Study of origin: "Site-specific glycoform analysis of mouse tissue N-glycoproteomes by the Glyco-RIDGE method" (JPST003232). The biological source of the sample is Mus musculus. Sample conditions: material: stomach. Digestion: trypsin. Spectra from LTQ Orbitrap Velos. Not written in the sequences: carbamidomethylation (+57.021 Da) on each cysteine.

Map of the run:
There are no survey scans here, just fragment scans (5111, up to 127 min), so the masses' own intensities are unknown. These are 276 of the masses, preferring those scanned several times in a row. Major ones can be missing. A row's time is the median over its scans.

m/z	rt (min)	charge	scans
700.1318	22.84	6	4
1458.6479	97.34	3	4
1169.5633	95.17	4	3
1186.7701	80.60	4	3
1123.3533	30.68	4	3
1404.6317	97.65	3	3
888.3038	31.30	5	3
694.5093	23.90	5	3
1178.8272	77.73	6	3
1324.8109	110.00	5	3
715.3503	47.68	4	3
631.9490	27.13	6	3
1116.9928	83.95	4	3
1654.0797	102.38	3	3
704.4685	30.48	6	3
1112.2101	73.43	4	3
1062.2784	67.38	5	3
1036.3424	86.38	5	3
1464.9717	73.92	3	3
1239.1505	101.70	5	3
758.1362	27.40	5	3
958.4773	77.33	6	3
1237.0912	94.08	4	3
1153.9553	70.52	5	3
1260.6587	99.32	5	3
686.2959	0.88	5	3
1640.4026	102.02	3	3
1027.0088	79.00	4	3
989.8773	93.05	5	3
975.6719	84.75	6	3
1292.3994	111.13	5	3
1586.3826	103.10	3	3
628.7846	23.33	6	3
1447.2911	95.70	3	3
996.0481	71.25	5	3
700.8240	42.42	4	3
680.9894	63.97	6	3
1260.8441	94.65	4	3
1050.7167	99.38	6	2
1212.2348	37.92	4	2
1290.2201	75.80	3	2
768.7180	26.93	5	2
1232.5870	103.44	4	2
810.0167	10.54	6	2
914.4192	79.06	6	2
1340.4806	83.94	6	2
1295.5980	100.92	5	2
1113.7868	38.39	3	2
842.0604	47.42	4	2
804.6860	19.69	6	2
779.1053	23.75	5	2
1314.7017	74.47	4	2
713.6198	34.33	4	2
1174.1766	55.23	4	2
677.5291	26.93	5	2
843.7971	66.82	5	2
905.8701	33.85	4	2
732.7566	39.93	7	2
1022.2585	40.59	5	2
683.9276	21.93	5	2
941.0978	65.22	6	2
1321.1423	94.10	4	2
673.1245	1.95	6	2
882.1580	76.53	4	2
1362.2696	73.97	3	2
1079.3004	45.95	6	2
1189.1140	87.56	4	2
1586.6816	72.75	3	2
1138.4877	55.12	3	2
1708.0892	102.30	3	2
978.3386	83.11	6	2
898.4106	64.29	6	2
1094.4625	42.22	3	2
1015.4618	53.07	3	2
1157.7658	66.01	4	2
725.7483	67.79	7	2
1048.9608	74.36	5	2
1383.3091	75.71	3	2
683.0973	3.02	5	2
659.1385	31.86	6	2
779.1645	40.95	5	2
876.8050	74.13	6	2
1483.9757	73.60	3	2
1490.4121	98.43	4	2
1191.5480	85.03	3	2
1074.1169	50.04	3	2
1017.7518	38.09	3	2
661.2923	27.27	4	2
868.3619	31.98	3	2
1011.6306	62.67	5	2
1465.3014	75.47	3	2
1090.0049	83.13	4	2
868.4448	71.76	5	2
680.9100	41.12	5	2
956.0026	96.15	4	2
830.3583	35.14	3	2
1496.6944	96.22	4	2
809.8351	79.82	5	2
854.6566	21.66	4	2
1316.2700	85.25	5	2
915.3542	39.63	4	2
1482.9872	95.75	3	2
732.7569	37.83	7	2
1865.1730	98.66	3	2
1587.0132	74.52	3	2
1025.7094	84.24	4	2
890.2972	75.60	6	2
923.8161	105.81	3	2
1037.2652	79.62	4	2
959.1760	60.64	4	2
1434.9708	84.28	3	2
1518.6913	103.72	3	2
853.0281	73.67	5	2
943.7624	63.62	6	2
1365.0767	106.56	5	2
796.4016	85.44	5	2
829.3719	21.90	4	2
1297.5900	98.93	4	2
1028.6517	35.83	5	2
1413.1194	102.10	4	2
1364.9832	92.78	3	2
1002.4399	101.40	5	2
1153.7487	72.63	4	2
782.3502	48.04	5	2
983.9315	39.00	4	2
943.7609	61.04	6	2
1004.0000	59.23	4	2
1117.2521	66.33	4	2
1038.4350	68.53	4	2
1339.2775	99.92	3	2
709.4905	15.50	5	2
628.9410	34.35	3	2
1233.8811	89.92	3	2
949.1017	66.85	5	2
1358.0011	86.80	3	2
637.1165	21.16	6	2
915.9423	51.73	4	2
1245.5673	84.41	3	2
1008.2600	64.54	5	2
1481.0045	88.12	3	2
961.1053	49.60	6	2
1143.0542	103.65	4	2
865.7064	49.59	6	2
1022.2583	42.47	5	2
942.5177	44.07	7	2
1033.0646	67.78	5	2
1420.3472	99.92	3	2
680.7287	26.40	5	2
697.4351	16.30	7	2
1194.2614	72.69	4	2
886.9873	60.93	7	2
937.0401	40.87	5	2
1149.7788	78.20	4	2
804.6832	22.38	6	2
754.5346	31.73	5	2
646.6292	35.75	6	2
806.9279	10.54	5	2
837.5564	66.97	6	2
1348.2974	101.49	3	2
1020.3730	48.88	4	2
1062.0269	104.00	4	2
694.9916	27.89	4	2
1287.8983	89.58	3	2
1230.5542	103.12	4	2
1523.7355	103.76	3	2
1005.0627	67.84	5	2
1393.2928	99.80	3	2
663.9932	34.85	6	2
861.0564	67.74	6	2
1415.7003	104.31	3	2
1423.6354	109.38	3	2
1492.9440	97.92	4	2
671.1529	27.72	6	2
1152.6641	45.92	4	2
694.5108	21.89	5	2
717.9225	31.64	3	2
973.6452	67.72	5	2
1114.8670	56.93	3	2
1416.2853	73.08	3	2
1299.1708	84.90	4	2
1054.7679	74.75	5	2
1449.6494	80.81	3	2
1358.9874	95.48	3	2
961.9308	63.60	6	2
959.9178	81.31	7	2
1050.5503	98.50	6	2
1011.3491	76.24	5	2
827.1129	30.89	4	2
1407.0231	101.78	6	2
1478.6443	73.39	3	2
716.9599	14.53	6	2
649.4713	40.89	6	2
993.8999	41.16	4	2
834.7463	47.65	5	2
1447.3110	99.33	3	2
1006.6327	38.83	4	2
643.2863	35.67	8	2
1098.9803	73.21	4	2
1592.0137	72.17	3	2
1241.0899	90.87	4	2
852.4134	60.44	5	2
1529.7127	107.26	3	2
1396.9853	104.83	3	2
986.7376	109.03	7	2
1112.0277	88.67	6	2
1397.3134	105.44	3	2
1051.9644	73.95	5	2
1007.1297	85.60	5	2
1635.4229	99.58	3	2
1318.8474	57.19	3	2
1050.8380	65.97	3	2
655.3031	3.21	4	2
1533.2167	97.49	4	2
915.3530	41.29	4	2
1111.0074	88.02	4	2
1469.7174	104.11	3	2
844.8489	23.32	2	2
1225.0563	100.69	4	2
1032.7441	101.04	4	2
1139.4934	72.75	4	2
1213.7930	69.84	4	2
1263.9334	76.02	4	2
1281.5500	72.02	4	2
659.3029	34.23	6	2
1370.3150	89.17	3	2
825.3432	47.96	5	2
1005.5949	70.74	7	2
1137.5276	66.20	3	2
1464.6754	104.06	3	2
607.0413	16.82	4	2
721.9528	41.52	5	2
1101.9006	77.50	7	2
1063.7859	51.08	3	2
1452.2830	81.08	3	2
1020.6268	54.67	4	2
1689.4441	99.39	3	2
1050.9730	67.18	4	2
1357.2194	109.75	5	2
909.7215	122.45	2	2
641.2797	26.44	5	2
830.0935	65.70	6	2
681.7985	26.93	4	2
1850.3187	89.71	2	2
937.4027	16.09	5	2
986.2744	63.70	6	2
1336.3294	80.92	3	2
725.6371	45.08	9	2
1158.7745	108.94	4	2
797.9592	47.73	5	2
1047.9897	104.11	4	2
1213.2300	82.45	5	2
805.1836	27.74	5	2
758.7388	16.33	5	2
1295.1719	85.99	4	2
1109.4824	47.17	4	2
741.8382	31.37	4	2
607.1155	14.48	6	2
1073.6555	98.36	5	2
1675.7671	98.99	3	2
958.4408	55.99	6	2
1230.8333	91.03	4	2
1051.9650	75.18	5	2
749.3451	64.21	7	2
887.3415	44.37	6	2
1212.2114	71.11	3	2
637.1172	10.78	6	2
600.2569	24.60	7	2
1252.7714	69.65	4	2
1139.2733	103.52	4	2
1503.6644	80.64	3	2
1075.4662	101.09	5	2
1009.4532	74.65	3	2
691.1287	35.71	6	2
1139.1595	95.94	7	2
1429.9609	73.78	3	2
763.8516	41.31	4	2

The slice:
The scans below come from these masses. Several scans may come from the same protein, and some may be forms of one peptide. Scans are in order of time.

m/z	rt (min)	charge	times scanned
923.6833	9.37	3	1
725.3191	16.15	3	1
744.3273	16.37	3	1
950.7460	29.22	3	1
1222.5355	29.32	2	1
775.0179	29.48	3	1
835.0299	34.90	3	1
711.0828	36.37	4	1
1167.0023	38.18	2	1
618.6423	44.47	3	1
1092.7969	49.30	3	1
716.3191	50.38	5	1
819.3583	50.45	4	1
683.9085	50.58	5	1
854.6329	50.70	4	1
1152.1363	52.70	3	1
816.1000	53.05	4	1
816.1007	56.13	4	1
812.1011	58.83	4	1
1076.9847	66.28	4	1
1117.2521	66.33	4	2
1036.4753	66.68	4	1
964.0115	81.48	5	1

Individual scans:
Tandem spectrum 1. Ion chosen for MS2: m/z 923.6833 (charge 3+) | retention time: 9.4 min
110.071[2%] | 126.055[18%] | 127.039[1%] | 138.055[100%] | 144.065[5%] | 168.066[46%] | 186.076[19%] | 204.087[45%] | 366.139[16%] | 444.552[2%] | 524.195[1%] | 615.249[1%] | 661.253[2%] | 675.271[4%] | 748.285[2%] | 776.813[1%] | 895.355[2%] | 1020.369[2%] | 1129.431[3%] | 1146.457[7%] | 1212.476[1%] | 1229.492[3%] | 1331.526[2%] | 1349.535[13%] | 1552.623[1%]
ID: HN[Glycan:HexNAc4Hex5]FSHCCGK
P(correct): 0.90
Source protein: Afamin (Afm, O89020)
Matched peaks: imm. H (110.071), HexNAc fragment (138.055), HexNAc fragment (144.065), HexNAc-2H2O (168.066), HexNAc-H2O (186.076), HexNAc (204.087), HexHexNAc (366.139), y4 (524.195), y5 (661.253), Y1++ (675.271), y6 (748.285), Y2++ (776.813), y7 (895.355), Y0 (1146.457), Y1 (1349.535), Y2 (1552.623)

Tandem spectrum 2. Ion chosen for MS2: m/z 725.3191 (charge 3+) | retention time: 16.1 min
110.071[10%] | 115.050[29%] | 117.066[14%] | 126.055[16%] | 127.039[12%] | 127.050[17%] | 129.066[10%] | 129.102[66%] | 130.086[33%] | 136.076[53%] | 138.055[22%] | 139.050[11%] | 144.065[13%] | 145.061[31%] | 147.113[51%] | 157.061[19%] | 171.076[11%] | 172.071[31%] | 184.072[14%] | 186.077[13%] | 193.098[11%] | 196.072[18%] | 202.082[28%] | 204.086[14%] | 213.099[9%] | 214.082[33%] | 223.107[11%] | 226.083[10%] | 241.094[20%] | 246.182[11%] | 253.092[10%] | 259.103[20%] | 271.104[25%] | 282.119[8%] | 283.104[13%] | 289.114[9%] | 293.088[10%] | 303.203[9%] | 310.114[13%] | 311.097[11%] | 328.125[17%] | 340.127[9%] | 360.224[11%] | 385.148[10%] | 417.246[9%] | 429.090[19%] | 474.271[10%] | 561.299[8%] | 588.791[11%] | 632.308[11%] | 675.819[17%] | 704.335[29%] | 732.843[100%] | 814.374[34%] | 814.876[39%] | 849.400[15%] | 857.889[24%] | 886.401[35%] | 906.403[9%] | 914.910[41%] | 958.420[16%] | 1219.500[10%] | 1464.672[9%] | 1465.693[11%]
ID: GGGSSGGSYGGSSGGGRGGSSSGGGGVK
P(correct): 0.99
Source protein: Keratin, type II cytoskeletal 1 (Krt1, P04104) (or a close relative), a common contaminant
Matched peaks: b2 (115.050), GS-CO internal (117.066), GS-H2O internal (127.050), y1-H2O (129.102), y1-NH3 (130.086), imm. Y (136.076), GS internal (145.061), y1 (147.113), b3 (172.071), GGS-H2O internal (184.072), GGS internal (202.082), b4-H2O (241.094), y2 (246.182), b4 (259.103), GGSS internal (289.114), y3 (303.203), b5-H2O (328.125), y4 (360.224), b6-H2O (385.148), y5 (417.246), y6 (474.271), y7 (561.299), y15++ (588.791), y16++ (632.308), y17++ (675.819), y18++ (704.335), y19++ (732.843), y20++ (814.374), y20++ iso1 (814.876), y11 (849.400), y21++ (857.889), y22++ (886.401), y23-NH3++ (906.403), y23++ (914.910), y24++ (958.420), y19 (1464.672)

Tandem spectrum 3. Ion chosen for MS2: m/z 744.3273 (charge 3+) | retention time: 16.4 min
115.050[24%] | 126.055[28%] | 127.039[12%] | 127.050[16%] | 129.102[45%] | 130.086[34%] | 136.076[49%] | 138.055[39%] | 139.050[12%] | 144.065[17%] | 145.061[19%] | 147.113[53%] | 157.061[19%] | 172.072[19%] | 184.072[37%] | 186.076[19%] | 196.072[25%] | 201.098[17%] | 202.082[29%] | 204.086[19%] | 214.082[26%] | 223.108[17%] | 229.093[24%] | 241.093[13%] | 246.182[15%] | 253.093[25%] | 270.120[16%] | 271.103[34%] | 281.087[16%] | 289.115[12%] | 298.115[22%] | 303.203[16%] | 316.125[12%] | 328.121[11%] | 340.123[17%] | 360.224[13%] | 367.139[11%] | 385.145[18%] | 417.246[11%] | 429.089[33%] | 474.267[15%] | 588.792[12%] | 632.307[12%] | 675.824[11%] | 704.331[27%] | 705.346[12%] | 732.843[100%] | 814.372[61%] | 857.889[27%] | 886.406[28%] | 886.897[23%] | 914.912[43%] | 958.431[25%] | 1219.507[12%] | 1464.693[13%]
Relative to scan 2, the neutral mass is about 57.02 Da heavier. Recurring here: that scan's y18++, y19, y19++, y20++, y21++, y22++, y23++ and y24++. Shifted by that mass: scan 2's b4 to 316.125 (b5 here).
ID: GGGGSSGGSYGGSSGGGRGGSSSGGGGVK
P(correct): 0.99
Source protein: Keratin, type II cytoskeletal 1 (Krt1, P04104) (or a close relative), a common contaminant
Matched peaks: b2 (115.050), GS-H2O internal (127.050), y1-H2O (129.102), y1-NH3 (130.086), imm. Y (136.076), GS internal (145.061), y1 (147.113), b3 (172.072), GGS-H2O internal (184.072), a4 (201.098), GGS internal (202.082), b4 (229.093), y2 (246.182), GGSS internal (289.115), b5-H2O (298.115), y3 (303.203), b5 (316.125), y4 (360.224), b6-H2O (385.145), y5 (417.246), y6 (474.267), y15++ (588.792), y16++ (632.307), y17++ (675.824), y18++ (704.331), y19++ (732.843), y20++ (814.372), y21++ (857.889), y22++ (886.406), y23++ (914.912), y24++ (958.431), y19 (1464.693)

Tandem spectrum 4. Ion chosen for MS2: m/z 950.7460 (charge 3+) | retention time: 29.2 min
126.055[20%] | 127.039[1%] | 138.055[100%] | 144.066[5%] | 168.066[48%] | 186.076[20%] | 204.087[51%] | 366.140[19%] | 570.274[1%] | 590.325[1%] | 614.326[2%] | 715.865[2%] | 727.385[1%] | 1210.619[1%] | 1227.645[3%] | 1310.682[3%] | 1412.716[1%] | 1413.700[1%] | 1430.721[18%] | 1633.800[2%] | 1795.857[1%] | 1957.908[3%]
ID: VN[Glycan:HexNAc4Hex5]SSLHSQISR
P(correct): 0.90
Source protein: Laminin subunit gamma-1 (Lamc1, P02468)
Matched peaks: HexNAc fragment (138.055), HexNAc fragment (144.066), HexNAc-2H2O (168.066), HexNAc-H2O (186.076), HexNAc (204.087), HexHexNAc (366.140), y5 (590.325), Y0++ (614.326), Y1++ (715.865), y6 (727.385), Y0 (1227.645), Y1 (1430.721), Y2 (1633.800), Y3 (1795.857), Y4 (1957.908)

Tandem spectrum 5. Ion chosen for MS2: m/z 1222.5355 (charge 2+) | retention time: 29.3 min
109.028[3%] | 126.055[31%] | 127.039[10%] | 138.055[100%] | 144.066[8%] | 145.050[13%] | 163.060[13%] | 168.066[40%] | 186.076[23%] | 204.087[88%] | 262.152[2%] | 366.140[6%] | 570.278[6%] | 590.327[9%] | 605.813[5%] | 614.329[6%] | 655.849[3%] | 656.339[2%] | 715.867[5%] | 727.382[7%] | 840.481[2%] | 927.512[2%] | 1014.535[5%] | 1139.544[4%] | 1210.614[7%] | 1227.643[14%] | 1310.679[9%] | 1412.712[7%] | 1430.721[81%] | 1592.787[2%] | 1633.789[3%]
ID: VN[Glycan:HexNAc2Hex5]SSLHSQISR
P(correct): 0.90
Source protein: Laminin subunit gamma-1 (Lamc1, P02468)
Matched peaks: HexNAc fragment (138.055), HexNAc fragment (144.066), HexNAc-2H2O (168.066), HexNAc-H2O (186.076), HexNAc (204.087), y2 (262.152), HexHexNAc (366.140), y5 (590.327), Y0++ (614.329), Y1++ (715.867), y6 (727.382), y7 (840.481), y8 (927.512), y9 (1014.535), Y0 (1227.643), Y1 (1430.721), Y2 (1633.789)

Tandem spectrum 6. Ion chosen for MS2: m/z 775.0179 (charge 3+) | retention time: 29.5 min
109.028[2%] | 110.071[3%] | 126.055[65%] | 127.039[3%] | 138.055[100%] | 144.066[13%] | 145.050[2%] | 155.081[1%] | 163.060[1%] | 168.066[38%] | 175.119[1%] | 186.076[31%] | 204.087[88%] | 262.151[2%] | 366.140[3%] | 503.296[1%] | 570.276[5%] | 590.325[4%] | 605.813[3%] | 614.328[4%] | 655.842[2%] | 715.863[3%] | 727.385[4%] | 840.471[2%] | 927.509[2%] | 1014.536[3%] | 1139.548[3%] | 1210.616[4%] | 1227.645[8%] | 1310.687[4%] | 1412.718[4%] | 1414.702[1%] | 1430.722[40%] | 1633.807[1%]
ID: VN[Glycan:HexNAc3Hex3]SSLHSQISR
P(correct): 0.90
Source protein: Laminin subunit gamma-1 (Lamc1, P02468)
Matched peaks: imm. H (110.071), HexNAc fragment (138.055), HexNAc fragment (144.066), HexNAc-2H2O (168.066), y1 (175.119), HexNAc-H2O (186.076), HexNAc (204.087), y2 (262.151), HexHexNAc (366.140), y4 (503.296), y5 (590.325), Y0++ (614.328), Y1++ (715.863), y6 (727.385), y7 (840.471), y8 (927.509), y9 (1014.536), Y0 (1227.645), Y1 (1430.722), Y2 (1633.807)

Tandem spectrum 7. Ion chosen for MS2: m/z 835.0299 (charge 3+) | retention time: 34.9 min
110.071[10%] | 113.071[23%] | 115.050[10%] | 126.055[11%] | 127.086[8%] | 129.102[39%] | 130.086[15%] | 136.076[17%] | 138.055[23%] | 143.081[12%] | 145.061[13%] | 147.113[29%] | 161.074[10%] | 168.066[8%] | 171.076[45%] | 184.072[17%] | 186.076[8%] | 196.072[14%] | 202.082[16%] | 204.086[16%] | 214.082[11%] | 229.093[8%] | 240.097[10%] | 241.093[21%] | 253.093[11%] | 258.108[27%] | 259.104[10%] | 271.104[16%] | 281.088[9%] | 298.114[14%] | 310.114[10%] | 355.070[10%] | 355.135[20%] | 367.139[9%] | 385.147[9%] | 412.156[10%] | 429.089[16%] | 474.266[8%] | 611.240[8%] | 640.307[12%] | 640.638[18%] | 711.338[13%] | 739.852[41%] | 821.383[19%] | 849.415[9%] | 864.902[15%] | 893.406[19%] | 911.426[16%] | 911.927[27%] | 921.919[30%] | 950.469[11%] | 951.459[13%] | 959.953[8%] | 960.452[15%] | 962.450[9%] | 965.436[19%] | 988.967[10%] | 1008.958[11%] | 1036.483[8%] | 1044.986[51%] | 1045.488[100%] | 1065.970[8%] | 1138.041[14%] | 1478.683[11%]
ID: GGSGGGGGSSGGSYGGSSGGGR[Methyl]GGSSSGGGGVK
P(correct): 0.35
Source protein: Keratin, type II cytoskeletal 1 (Krt1, P04104) (or a close relative), a common contaminant, if the peptide is right
Matched peaks: b2 (115.050), y1-H2O (129.102), y1-NH3 (130.086), imm. Y (136.076), y1 (147.113), b3-H2O (184.072), b3 (202.082), GGGG internal (229.093), b4-H2O (241.093), b4 (259.104), b5-H2O (298.114), b6-H2O (355.135), b7-H2O (412.156), y6 (474.266), y18++ (711.338), y19++ (739.852), y20++ (821.383), y11 (849.415), y21++ (864.902), y22++ (893.406), y23++ (921.919), y24++ (965.436), y25++ (1008.958), y27++ (1065.970), y19 (1478.683)

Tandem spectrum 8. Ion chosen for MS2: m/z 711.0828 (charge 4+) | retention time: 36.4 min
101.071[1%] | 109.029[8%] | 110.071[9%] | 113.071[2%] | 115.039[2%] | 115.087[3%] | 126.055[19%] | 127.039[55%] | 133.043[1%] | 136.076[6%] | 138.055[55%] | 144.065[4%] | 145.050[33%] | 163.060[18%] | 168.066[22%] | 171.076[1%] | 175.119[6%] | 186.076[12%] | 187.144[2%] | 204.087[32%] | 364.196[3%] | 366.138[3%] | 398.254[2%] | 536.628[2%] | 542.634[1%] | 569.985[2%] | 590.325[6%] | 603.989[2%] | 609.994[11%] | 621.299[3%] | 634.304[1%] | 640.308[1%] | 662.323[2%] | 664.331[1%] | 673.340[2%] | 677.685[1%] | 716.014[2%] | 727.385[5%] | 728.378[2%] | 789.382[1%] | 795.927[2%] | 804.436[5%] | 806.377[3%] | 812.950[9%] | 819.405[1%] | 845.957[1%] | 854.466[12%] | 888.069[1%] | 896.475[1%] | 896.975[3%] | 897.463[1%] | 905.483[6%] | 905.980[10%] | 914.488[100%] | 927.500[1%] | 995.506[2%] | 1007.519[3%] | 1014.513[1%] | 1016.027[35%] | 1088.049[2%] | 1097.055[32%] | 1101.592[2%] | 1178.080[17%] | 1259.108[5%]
ID: LQRVN[Glycan:HexNAc2Hex5]SSLHSQISR
P(correct): 0.90
Source protein: Laminin subunit gamma-1 (Lamc1, P02468)
Matched peaks: imm. Q (101.071), imm. H (110.071), HexNAc fragment (138.055), HexNAc fragment (144.065), HexNAc-2H2O (168.066), y1 (175.119), HexNAc-H2O (186.076), HexNAc (204.087), y6++ (364.196), HexHexNAc (366.138), b3 (398.254), y5 (590.325), Y1+++ (609.994), Y2+++ (677.685), y6 (727.385), Y0++ (812.950), Y1++ (914.488), y8 (927.500), Y2++ (1016.027), Y3++ (1097.055), Y4++ (1178.080), Y5++ (1259.108)

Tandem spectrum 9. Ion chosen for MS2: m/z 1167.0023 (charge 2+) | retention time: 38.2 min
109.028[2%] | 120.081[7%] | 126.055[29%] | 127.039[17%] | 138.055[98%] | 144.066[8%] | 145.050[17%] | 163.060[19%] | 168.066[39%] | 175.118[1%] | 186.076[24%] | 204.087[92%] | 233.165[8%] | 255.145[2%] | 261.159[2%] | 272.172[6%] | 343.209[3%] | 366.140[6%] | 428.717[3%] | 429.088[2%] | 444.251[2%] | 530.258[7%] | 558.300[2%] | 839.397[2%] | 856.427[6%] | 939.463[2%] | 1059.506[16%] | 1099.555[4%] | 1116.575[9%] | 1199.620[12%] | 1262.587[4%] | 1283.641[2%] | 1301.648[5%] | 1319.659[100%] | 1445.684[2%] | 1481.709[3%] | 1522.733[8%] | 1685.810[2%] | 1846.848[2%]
ID: FLPSN[Glycan:HexNAc2Hex5]NTAPR
P(correct): 0.90
Source protein: Potassium-transporting ATPase subunit beta (Atp4b, P50992)
Matched peaks: imm. F (120.081), HexNAc fragment (138.055), HexNAc fragment (144.066), HexNAc-2H2O (168.066), y1 (175.118), HexNAc-H2O (186.076), HexNAc (204.087), a2 (233.165), y2-NH3 (255.145), b2 (261.159), y2 (272.172), y3 (343.209), HexHexNAc (366.140), y8++ (428.717), y4 (444.251), y5 (558.300), y8-NH3 (839.397), y8 (856.427), Y0 (1116.575), Y1 (1319.659), Y2 (1522.733), Y4 (1846.848)

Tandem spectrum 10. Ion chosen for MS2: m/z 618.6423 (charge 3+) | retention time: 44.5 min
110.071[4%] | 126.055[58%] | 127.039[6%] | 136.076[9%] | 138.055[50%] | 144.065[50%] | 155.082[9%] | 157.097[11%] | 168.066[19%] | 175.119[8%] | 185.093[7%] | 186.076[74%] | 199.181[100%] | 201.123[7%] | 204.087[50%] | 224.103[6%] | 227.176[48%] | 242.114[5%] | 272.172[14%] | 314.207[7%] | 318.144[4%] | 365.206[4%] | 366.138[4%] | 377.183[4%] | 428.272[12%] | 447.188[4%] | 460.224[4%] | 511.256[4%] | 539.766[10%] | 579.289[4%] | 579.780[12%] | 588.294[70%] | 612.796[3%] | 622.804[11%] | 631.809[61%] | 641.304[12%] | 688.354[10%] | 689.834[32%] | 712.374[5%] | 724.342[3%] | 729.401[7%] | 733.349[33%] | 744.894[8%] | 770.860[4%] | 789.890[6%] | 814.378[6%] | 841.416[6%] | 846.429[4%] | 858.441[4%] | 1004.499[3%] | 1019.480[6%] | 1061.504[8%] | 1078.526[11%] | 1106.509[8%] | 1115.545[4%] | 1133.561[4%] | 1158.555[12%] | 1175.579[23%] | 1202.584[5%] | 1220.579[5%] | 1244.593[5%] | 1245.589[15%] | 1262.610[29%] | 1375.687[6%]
ID: ILSPGYEATERPR, carrying O-linked sugar of composition HexNAc1Hex1 (+365.132 Da) at an undetermined site
P(correct): 0.90
Source protein: Nidogen-1 (Nid1, P10493)
Matched peaks: imm. Y (136.076), HexNAc fragment (138.055), HexNAc fragment (144.065), PG internal (155.082), SP-CO internal (157.097), HexNAc-2H2O (168.066), y1 (175.119), SP internal (185.093), HexNAc-H2O (186.076), a2 (199.181), LS internal (201.123), HexNAc (204.087), SPG-H2O internal (224.103), b2 (227.176), SPG internal (242.114), y2 (272.172), b3 (314.207), PGY internal (318.144), y6++ (365.206), HexHexNAc (366.138), y3 (428.272), PGYE internal (447.188), y8++ (511.256), y9++ (539.766), y10-H2O++ (579.289), y10-NH3++ (579.780), y10++ (588.294), y11-H2O++ (622.804), y11++ (631.809), y12++ (688.354), y6-NH3 (712.374), y6 (729.401), Y0++ (744.894), y7-NH3 (841.416), Y1++ (846.429), y7 (858.441), y9 (1078.526), y10-NH3 (1158.555), y10 (1175.579), y11-H2O (1244.593), y11-NH3 (1245.589), y11 (1262.610), y12 (1375.687)

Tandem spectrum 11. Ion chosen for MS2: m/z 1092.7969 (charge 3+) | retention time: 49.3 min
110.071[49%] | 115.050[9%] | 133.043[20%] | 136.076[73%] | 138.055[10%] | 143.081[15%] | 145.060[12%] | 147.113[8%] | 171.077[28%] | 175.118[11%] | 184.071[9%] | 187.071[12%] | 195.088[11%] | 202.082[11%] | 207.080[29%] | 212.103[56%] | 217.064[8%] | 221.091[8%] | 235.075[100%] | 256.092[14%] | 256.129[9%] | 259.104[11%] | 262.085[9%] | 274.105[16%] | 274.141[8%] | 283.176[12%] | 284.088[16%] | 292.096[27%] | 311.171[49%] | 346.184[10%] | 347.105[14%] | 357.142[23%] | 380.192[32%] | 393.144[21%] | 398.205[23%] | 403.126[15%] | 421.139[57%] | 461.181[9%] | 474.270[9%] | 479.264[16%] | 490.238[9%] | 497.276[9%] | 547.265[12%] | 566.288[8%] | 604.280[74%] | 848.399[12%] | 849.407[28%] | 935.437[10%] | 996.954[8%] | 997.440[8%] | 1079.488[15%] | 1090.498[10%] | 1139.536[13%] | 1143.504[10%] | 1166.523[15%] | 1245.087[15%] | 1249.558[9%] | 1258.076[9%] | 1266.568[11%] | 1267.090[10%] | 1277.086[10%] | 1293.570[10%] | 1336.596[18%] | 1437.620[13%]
ID: M[Oxidation]SGECTPNVSVSVSTSHTSM[Oxidation]SGSSSRGGGSGGGR
P(correct): 0.80
Source protein: Keratin, type II cytoskeletal 1 (Krt1, P04104) (or a close relative), a common contaminant, if the peptide is right
Matched peaks: imm. H (110.071), imm. C(cam) (133.043), b2-CH4SO (171.077), y1 (175.118), GGS-H2O internal (184.071), GGS internal (202.082), a2 (207.080), b2-H2O (217.064), b2 (235.075), SGE-H2O internal (256.092), SVS-H2O internal (256.129), GGGS internal (259.104), SGE internal (274.105), SVS internal (274.141), b3 (292.096), PNV internal (311.171), y4 (346.184), GEC internal (347.105), b4-CH4SO (357.142), a4 (393.144), PNVS internal (398.205), b4-H2O (403.126), b4 (421.139), y6 (490.238), PNVSV internal (497.276), y8 (604.280), y22-H2O++ (997.440), y24-H2O++ (1090.498), y27++ (1249.558)

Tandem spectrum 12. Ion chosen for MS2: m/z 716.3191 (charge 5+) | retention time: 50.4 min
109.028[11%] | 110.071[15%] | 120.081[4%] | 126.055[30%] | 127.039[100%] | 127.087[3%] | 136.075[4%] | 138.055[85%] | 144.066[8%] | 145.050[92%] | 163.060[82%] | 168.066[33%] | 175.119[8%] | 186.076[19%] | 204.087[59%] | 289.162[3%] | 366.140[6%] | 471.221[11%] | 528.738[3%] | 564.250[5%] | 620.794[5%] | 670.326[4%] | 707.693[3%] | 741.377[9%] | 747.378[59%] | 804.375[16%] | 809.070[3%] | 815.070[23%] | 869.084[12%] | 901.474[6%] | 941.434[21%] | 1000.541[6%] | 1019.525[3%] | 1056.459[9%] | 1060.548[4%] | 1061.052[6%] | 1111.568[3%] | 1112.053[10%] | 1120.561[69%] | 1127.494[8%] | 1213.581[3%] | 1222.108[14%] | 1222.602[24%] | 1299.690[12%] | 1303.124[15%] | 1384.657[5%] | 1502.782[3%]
ID: ARN[Glycan:HexNAc2Hex7]ISGVVLADHSGSFHNR
P(correct): 0.90
Source protein: Nicastrin (Ncstn, P57716)
Matched peaks: imm. H (110.071), imm. F (120.081), HexNAc fragment (138.055), HexNAc fragment (144.066), HexNAc-2H2O (168.066), y1 (175.119), HexNAc-H2O (186.076), HexNAc (204.087), y2 (289.162), HexHexNAc (366.140), y8++ (471.221), y9++ (528.738), y10++ (564.250), y11++ (620.794), y12++ (670.326), Y1+++ (747.378), y7 (804.375), Y2+++ (815.070), Y3+++ (869.084), y8 (941.434), y9 (1056.459), Y1++ (1120.561), y10 (1127.494), Y2++ (1222.108), Y2++ iso1 (1222.602), Y3++ (1303.124)

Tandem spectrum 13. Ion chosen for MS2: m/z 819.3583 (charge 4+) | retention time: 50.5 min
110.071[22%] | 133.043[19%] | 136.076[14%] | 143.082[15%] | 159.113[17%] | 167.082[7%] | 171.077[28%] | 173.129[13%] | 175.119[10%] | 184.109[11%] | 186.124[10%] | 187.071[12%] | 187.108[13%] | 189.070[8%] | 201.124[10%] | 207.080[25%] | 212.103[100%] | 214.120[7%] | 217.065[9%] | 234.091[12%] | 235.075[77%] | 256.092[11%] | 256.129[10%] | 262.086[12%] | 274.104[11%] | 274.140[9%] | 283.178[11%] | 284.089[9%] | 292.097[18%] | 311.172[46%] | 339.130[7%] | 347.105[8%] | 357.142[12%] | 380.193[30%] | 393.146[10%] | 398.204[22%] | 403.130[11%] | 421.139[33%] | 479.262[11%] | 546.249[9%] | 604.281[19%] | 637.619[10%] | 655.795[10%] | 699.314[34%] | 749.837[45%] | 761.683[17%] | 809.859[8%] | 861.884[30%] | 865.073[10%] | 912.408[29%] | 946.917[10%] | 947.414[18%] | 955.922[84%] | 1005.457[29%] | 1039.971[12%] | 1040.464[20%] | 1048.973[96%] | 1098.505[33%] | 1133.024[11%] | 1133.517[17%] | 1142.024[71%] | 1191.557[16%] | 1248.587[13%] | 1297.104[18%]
ID: M[Oxidation]SGECTPNVSVSVSTSHTSMSGSSSR[Methyl]GGGSGGGR
P(correct): 0.80
Source protein: Keratin, type II cytoskeletal 1 (Krt1, P04104) (or a close relative), a common contaminant, if the peptide is right
Matched peaks: imm. H (110.071), imm. C(cam) (133.043), VS-CO internal (159.113), b2-CH4SO (171.077), y1 (175.119), PN-CO internal (184.109), NV-CO internal (186.124), GE internal (187.071), VS internal (187.108), a2 (207.080), PN internal (212.103), NV internal (214.120), b2-H2O (217.065), CT-CO internal (234.091), b2 (235.075), SGE-H2O internal (256.092), SVS-H2O internal (256.129), CT internal (262.086), SGE internal (274.104), SVS internal (274.140), b3 (292.097), PNV internal (311.172), GEC internal (347.105), b4-CH4SO (357.142), a4 (393.146), PNVS internal (398.204), b4-H2O (403.130), b4 (421.139), y8 (604.281), y21+++ (637.619), y15++ (655.795), y16++ (699.314), y17++ (749.837), y25+++ (761.683), y18-NH3++ (809.859), y19++ (861.884), y28+++ (865.073), y20++ (912.408), y21-H2O++ (946.917), y21-NH3++ (947.414), y21++ (955.922), y22++ (1005.457), y23-H2O++ (1039.971), y23-NH3++ (1040.464), y23++ (1048.973), y24++ (1098.505), y25-H2O++ (1133.024), y25-NH3++ (1133.517), y25++ (1142.024), y26++ (1191.557), y27++ (1248.587), y28++ (1297.104)

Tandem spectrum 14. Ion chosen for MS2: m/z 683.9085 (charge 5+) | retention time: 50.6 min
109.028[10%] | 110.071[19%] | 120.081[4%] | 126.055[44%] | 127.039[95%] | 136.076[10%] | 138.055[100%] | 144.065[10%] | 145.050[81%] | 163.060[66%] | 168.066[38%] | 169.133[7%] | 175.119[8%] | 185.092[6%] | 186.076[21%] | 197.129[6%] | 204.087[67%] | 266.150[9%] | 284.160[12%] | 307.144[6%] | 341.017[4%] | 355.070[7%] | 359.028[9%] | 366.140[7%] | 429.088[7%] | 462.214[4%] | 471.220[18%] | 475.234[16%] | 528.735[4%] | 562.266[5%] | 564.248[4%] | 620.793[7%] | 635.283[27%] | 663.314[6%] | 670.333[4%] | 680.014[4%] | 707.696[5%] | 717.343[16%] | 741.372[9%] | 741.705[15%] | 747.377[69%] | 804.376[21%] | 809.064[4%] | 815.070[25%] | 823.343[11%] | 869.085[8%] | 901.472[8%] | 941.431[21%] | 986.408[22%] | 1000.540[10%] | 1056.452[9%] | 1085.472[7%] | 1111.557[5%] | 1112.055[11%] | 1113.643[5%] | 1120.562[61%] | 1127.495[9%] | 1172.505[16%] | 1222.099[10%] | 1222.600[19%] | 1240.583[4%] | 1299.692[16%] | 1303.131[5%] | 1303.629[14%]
ID: ARN[Glycan:HexNAc2Hex6]ISGVVLADHSGSFHNR
P(correct): 0.90
Source protein: Nicastrin (Ncstn, P57716)
Matched peaks: imm. H (110.071), imm. F (120.081), HexNAc fragment (138.055), HexNAc fragment (144.065), HexNAc-2H2O (168.066), y1 (175.119), HexNAc-H2O (186.076), HexNAc (204.087), HexHexNAc (366.140), y8-H2O++ (462.214), y8++ (471.220), y9++ (528.735), y10++ (564.248), y11++ (620.793), y12++ (670.333), y6 (717.343), Y1+++ (747.377), y7 (804.376), Y2+++ (815.070), Y3+++ (869.085), y8 (941.431), y9 (1056.452), Y1++ (1120.562), y10 (1127.495), Y2++ (1222.099), Y2++ iso1 (1222.600), y11 (1240.583), Y3++ (1303.131), Y3++ iso1 (1303.629)

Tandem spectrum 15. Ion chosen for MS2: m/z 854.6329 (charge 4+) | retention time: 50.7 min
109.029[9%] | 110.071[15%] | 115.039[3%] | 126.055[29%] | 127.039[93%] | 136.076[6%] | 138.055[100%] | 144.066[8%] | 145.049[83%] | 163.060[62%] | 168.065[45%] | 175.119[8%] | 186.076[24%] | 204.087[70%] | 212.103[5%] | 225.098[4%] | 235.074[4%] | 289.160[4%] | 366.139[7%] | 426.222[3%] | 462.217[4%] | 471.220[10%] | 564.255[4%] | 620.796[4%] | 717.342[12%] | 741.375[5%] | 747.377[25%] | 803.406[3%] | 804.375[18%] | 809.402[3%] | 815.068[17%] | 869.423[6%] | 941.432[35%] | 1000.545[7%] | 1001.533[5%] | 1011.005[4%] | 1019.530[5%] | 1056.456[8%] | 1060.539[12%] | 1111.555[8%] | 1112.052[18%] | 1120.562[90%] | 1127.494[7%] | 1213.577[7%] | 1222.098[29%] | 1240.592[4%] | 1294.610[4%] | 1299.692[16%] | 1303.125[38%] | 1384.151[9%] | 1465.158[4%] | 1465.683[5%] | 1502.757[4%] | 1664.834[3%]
ID: ARN[Glycan:HexNAc2Hex6]ISGVVLADHSGSFHNR
P(correct): 0.90
Source protein: Nicastrin (Ncstn, P57716)
Matched peaks: imm. H (110.071), HexNAc fragment (138.055), HexNAc fragment (144.066), HexNAc-2H2O (168.065), y1 (175.119), HexNAc-H2O (186.076), HexNAc (204.087), HS internal (225.098), y2 (289.160), HexHexNAc (366.139), y3 (426.222), y8-H2O++ (462.217), y8++ (471.220), y10++ (564.255), y11++ (620.796), y6 (717.342), Y1+++ (747.377), y7 (804.375), Y2+++ (815.068), y8 (941.432), y9 (1056.456), Y1++ (1120.562), y10 (1127.494), Y2++ (1222.098), y11 (1240.592), Y3++ (1303.125), Y4++ (1384.151), Y5++ (1465.158)

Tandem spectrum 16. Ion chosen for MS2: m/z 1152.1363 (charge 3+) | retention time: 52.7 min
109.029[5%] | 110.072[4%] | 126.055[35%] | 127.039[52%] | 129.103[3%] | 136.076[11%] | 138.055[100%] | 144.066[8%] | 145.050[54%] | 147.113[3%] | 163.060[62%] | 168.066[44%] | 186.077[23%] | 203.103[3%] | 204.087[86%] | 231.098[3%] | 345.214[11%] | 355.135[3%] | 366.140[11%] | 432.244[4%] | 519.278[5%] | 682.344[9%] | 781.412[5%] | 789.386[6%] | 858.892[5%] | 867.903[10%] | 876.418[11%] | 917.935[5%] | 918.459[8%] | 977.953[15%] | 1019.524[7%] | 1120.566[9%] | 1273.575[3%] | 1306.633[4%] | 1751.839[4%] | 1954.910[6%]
ID: TETN[Glycan:HexNAc2Hex8]WTTHVYSSPTK
P(correct): 0.90
Source protein: Mucin-2 (Muc5ac, E9QAQ8)
Matched peaks: imm. H (110.072), y1-H2O (129.103), imm. Y (136.076), HexNAc fragment (138.055), HexNAc fragment (144.066), y1 (147.113), HexNAc-2H2O (168.066), HexNAc-H2O (186.077), a2 (203.103), HexNAc (204.087), b2 (231.098), y3 (345.214), HexHexNAc (366.140), y4 (432.244), y5 (519.278), y6 (682.344), y7 (781.412), Y0++ (876.418), Y1++ (977.953), y9 (1019.524), y10 (1120.566), y11 (1306.633), Y0 (1751.839), Y1 (1954.910)

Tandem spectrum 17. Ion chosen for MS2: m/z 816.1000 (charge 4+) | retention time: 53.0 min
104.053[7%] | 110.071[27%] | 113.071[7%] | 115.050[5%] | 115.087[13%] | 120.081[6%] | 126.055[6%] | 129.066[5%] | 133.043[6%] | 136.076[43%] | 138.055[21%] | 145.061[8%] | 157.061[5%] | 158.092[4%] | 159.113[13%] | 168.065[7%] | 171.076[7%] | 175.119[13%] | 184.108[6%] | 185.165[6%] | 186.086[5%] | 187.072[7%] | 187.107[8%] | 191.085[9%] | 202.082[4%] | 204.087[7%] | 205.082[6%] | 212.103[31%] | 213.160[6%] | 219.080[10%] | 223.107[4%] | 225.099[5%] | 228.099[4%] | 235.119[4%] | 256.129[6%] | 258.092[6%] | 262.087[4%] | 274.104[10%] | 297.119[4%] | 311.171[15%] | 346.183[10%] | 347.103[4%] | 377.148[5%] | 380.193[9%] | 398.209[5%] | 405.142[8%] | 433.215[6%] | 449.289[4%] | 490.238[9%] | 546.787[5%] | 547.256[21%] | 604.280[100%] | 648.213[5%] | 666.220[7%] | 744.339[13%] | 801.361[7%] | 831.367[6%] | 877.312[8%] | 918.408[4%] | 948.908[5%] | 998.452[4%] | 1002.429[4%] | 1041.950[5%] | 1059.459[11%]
ID: MSGECTPN[Deamidated]VSVSVSTSHTSM[Oxidation]SGSSSRGGGSGGGR
P(correct): 0.60
Not ruled out: MSGECTP[Oxidation]NVSVSVSTSHTSMSGSSSRGGGSGGGR isolated at M+1 - 0.25
Source protein: Keratin, type II cytoskeletal 1 (Krt1, P04104) (or a close relative), a common contaminant
Matched peaks under the best match: imm. M (104.053), imm. H (110.071), imm. C(cam) (133.043), y1-NH3 (158.092), y1 (175.119), a2 (191.085), GGS internal (202.082), b2 (219.080), b3-H2O (258.092), SGE internal (274.104), y4 (346.183), GEC internal (347.103), a4 (377.148), b4 (405.142), y5 (433.215), y6 (490.238), y7 (547.256), y8 (604.280), b6-H2O (648.213), b6 (666.220)

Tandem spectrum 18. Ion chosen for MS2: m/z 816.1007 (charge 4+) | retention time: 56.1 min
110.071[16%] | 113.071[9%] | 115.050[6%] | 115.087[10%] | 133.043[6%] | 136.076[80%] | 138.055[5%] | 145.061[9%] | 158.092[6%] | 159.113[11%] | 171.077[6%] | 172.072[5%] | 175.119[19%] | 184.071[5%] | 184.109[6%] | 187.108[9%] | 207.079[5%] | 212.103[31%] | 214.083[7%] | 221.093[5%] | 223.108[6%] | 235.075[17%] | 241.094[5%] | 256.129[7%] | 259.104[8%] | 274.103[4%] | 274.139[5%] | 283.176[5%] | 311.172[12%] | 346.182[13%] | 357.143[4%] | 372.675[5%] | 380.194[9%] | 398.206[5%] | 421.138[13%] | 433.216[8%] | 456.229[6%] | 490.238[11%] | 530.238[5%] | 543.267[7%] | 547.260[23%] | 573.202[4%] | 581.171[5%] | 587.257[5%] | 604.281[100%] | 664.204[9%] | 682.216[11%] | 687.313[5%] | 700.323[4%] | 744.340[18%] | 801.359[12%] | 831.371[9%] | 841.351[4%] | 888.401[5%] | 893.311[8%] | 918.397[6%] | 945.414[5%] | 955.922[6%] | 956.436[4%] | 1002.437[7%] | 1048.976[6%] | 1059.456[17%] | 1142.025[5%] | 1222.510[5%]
ID: M[Oxidation]SGECTPN[Deamidated]VSVSVSTSHTSMSGSSSRGGGSGGGR
P(correct): 0.70
Not ruled out: M[Oxidation]SGECTPNVSVSVSTSHTSMSGSSSRGGGSGGGR isolated at M+1 - 0.20
A deamidated peptide is hard to tell from a heavier isotope of the unmodified one.
Source protein: Keratin, type II cytoskeletal 1 (Krt1, P04104) (or a close relative), a common contaminant
Matched peaks under the best match: imm. H (110.071), imm. C(cam) (133.043), y1-NH3 (158.092), b2-CH4SO (171.077), GGG internal (172.072), y1 (175.119), a2 (207.079), b2 (235.075), SVS-H2O internal (256.129), GGGS internal (259.104), SGE internal (274.103), SVS internal (274.139), y4 (346.182), b4-CH4SO (357.143), b4 (421.138), y5 (433.216), y6 (490.238), y7-NH3 (530.238), y7 (547.260), b5 (581.171), y8-NH3 (587.257), y8 (604.281), b6-H2O (664.204), b6 (682.216)

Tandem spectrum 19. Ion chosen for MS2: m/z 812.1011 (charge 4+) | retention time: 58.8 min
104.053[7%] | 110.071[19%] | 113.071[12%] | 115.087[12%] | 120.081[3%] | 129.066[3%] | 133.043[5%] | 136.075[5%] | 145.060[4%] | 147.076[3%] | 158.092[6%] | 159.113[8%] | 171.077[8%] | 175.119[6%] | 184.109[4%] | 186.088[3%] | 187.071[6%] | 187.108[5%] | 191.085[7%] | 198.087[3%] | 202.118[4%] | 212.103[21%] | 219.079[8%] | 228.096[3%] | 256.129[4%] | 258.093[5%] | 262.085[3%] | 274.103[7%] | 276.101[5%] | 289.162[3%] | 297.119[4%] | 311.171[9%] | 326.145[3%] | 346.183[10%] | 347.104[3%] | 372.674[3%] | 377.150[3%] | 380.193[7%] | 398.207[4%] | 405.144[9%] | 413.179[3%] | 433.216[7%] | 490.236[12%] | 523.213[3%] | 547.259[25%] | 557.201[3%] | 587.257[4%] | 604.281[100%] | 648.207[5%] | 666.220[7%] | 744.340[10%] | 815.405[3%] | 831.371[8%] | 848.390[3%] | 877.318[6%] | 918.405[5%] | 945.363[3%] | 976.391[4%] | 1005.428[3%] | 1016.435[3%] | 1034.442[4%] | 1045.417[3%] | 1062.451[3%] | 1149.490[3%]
ID: MSGECTPN[Deamidated]VSVSVSTSHTSMSGSSSRGGGSGGGR
P(correct): 0.55
Not ruled out: MSGECTPNVSVSVSTSHTSMSGSSSRGGGSGGGR isolated at M+1 - 0.35
A deamidated peptide is hard to tell from a heavier isotope of the unmodified one.
Source protein: Keratin, type II cytoskeletal 1 (Krt1, P04104) (or a close relative), a common contaminant
Matched peaks under the best match: imm. M (104.053), imm. H (110.071), imm. C(cam) (133.043), SG internal (145.060), y1-NH3 (158.092), VS-CO internal (159.113), y1 (175.119), GE internal (187.071), VS internal (187.108), a2 (191.085), b2 (219.079), b3-H2O (258.093), CT internal (262.085), SGE internal (274.103), b3 (276.101), y3 (289.162), TSH internal (326.145), y4 (346.183), GEC internal (347.104), a4 (377.150), b4 (405.144), STSH internal (413.179), y5 (433.216), y6 (490.236), y7 (547.259), y8-NH3 (587.257), y8 (604.281), b6-H2O (648.207), b6 (666.220), b32+++ (1005.428)

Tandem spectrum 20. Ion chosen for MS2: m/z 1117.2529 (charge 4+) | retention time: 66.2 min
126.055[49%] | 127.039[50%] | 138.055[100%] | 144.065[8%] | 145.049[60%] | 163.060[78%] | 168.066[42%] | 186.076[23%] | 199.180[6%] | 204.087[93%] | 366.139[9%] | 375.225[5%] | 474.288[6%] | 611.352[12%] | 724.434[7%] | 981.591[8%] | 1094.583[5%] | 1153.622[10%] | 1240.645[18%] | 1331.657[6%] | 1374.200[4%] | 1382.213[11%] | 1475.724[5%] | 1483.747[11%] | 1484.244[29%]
ID: LLN[Glycan:HexNAc2Hex8]ATHQIGCQSSISGDTGVIHVVEK
P(correct): 0.90
Source protein: Nicastrin (Ncstn, P57716)
Matched peaks: HexNAc fragment (138.055), HexNAc fragment (144.065), HexNAc-2H2O (168.066), HexNAc-H2O (186.076), a2 (199.180), HexNAc (204.087), HexHexNAc (366.139), y3 (375.225), y4 (474.288), y5 (611.352), y6 (724.434), y11 (1153.622), y12 (1240.645), Y0++ (1382.213), Y1++ (1483.747), Y1++ iso1 (1484.244)

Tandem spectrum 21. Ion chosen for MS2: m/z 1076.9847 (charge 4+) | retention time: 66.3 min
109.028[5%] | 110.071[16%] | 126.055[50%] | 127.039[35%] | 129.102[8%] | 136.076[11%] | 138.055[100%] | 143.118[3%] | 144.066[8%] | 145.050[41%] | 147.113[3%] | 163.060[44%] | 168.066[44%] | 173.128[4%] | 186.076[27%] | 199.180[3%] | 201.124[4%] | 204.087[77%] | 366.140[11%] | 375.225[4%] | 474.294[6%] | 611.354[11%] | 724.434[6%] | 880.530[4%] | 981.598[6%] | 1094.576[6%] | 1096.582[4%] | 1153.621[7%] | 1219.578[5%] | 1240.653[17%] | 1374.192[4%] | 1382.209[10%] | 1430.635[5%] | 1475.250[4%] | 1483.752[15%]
ID: LLN[Glycan:HexNAc2Hex7]ATHQIGCQSSISGDTGVIHVVEK isolated at M+1
P(correct): 0.90
Source protein: Nicastrin (Ncstn, P57716)
Matched peaks: imm. H (110.071), y1-H2O (129.102), HexNAc fragment (138.055), HexNAc fragment (144.066), y1 (147.113), HexNAc-2H2O (168.066), SI-CO internal (173.128), HexNAc-H2O (186.076), a2 (199.180), SI internal (201.124), HexNAc (204.087), HexHexNAc (366.140), y3 (375.225), y4 (474.294), y5 (611.354), y6 (724.434), y8 (880.530), y11 (1153.621), b11-NH3 (1219.578), y12 (1240.653), Y0++ (1382.209), Y1++ (1483.752)

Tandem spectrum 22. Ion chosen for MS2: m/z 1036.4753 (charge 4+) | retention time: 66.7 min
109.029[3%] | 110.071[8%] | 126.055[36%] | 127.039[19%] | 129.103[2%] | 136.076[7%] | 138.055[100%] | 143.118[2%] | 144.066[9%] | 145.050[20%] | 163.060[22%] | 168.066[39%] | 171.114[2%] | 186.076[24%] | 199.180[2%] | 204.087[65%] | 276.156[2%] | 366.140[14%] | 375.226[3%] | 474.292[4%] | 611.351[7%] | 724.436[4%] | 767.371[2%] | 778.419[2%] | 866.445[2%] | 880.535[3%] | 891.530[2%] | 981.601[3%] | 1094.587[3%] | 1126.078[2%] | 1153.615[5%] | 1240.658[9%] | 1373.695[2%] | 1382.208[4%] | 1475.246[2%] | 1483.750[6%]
ID: LLN[Glycan:HexNAc2Hex6]ATHQIGCQSSISGDTGVIHVVEK isolated at M+1
P(correct): 0.90
Source protein: Nicastrin (Ncstn, P57716)
Matched peaks: imm. H (110.071), y1-H2O (129.103), HexNAc fragment (138.055), IG-CO internal (143.118), HexNAc fragment (144.066), HexNAc-2H2O (168.066), IG internal (171.114), HexNAc-H2O (186.076), a2 (199.180), HexNAc (204.087), y2 (276.156), HexHexNAc (366.140), y3 (375.226), y4 (474.292), y5 (611.351), y6 (724.436), b7 (778.419), y8 (880.535), y21++ (1126.078), y11 (1153.615), y12 (1240.658), Y0++ (1382.208), Y1++ (1483.750)

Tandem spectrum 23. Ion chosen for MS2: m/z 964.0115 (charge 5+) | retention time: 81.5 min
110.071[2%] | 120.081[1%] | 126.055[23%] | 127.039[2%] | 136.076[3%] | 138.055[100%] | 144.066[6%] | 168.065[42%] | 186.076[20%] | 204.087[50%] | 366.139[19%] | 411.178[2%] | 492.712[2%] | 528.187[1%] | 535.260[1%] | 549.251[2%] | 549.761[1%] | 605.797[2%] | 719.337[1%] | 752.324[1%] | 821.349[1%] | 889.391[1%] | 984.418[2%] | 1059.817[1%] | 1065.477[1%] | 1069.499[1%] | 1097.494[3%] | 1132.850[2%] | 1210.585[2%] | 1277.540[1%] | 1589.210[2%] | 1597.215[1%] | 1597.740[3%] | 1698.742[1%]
ID: RHGFYCYLIGSTLSTFTDAN[Glycan:HexNAc4Hex5]HTCTNEK
P(correct): 0.90
Source protein: Macrophage mannose receptor 1 (Mrc1, Q61830)
Matched peaks: imm. H (110.071), imm. F (120.081), imm. Y (136.076), HexNAc fragment (138.055), HexNAc fragment (144.066), HexNAc-2H2O (168.065), HexNAc-H2O (186.076), HexNAc (204.087), HexHexNAc (366.139), b6++ (411.178), b7++ (492.712), Hex2HexNAc (528.187), b8++ (549.251), b9++ (605.797), b12-H2O++ (719.337), y6 (752.324), b6 (821.349), y7 (889.391), b7 (984.418), a8 (1069.499), b8 (1097.494), Y1+++ (1132.850), b9 (1210.585), Y0++ (1597.215), Y1++ (1698.742)

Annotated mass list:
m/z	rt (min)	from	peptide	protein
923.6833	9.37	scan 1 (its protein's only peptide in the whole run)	HN[Glycan:HexNAc4Hex5]FSHCCGK	Afm (rests on one peptide)
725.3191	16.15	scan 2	GGGSSGGSYGGSSGGGRGGSSSGGGGVK	Krt1 (or a close relative), a contaminant
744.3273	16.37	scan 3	GGGGSSGGSYGGSSGGGRGGSSSGGGGVK	Krt1 (or a close relative), a contaminant
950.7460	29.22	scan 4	VN[Glycan:HexNAc4Hex5]SSLHSQISR	Lamc1
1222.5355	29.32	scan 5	VN[Glycan:HexNAc2Hex5]SSLHSQISR	Lamc1
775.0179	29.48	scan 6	VN[Glycan:HexNAc3Hex3]SSLHSQISR	Lamc1
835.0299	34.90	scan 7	GGSGGGGGSSGGSYGGSSGGGR[Methyl]GGSSSGGGGVK (only a guess)	Krt1 (or a close relative), a contaminant, if the peptide is right
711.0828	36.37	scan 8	LQRVN[Glycan:HexNAc2Hex5]SSLHSQISR	Lamc1
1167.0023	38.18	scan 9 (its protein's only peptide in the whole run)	FLPSN[Glycan:HexNAc2Hex5]NTAPR	Atp4b (rests on one peptide)
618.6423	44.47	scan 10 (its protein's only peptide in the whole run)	ILSPGYEATERPR plus O-linked sugar of composition HexNAc1Hex1 (+365.132 Da), site not determined	Nid1 (rests on one peptide)
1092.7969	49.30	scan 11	M[Oxidation]SGECTPNVSVSVSTSHTSM[Oxidation]SGSSSRGGGSGGGR (uncertain)	Krt1 (or a close relative), a contaminant, if the peptide is right
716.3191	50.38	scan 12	ARN[Glycan:HexNAc2Hex7]ISGVVLADHSGSFHNR	Ncstn
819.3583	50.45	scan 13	M[Oxidation]SGECTPNVSVSVSTSHTSMSGSSSR[Methyl]GGGSGGGR (uncertain)	Krt1 (or a close relative), a contaminant, if the peptide is right
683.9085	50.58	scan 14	ARN[Glycan:HexNAc2Hex6]ISGVVLADHSGSFHNR	Ncstn
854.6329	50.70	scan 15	ARN[Glycan:HexNAc2Hex6]ISGVVLADHSGSFHNR	Ncstn
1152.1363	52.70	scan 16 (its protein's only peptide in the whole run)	TETN[Glycan:HexNAc2Hex8]WTTHVYSSPTK	Muc5ac (rests on one peptide)
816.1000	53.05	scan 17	MSGECTPN[Deamidated]VSVSVSTSHTSM[Oxidation]SGSSSRGGGSGGGR (modification uncertain)	Krt1 (or a close relative), a contaminant
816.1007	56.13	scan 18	M[Oxidation]SGECTPN[Deamidated]VSVSVSTSHTSMSGSSSRGGGSGGGR (uncertain)	Krt1 (or a close relative), a contaminant
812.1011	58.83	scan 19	MSGECTPN[Deamidated]VSVSVSTSHTSMSGSSSRGGGSGGGR (uncertain)	Krt1 (or a close relative), a contaminant
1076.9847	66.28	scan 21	LLN[Glycan:HexNAc2Hex7]ATHQIGCQSSISGDTGVIHVVEK isolated at M+1	Ncstn
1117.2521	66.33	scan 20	LLN[Glycan:HexNAc2Hex8]ATHQIGCQSSISGDTGVIHVVEK	Ncstn
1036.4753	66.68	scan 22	LLN[Glycan:HexNAc2Hex6]ATHQIGCQSSISGDTGVIHVVEK isolated at M+1	Ncstn
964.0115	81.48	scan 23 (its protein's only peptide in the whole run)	RHGFYCYLIGSTLSTFTDAN[Glycan:HexNAc4Hex5]HTCTNEK	Mrc1 (rests on one peptide)

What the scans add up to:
- Scans 2, 3, 17, 18 and 19: 3 peptides of Keratin, type II cytoskeletal 1 (Krt1, P04104), a common contaminant. These scans cover residues 501-534 and 590-618 of its 637 residues. Scans 7, 11 and 13 may belong here too.
- Scans 4, 5, 6 and 8: 2 peptides of Laminin subunit gamma-1 (Lamc1, P02468). These scans cover residues 1101-1114 of its 1607 residues.
- Scans 12, 14, 15, 20, 21 and 22: 2 peptides of Nicastrin (Ncstn, P57716). These scans cover residues 52-77 and 432-450 of its 708 residues.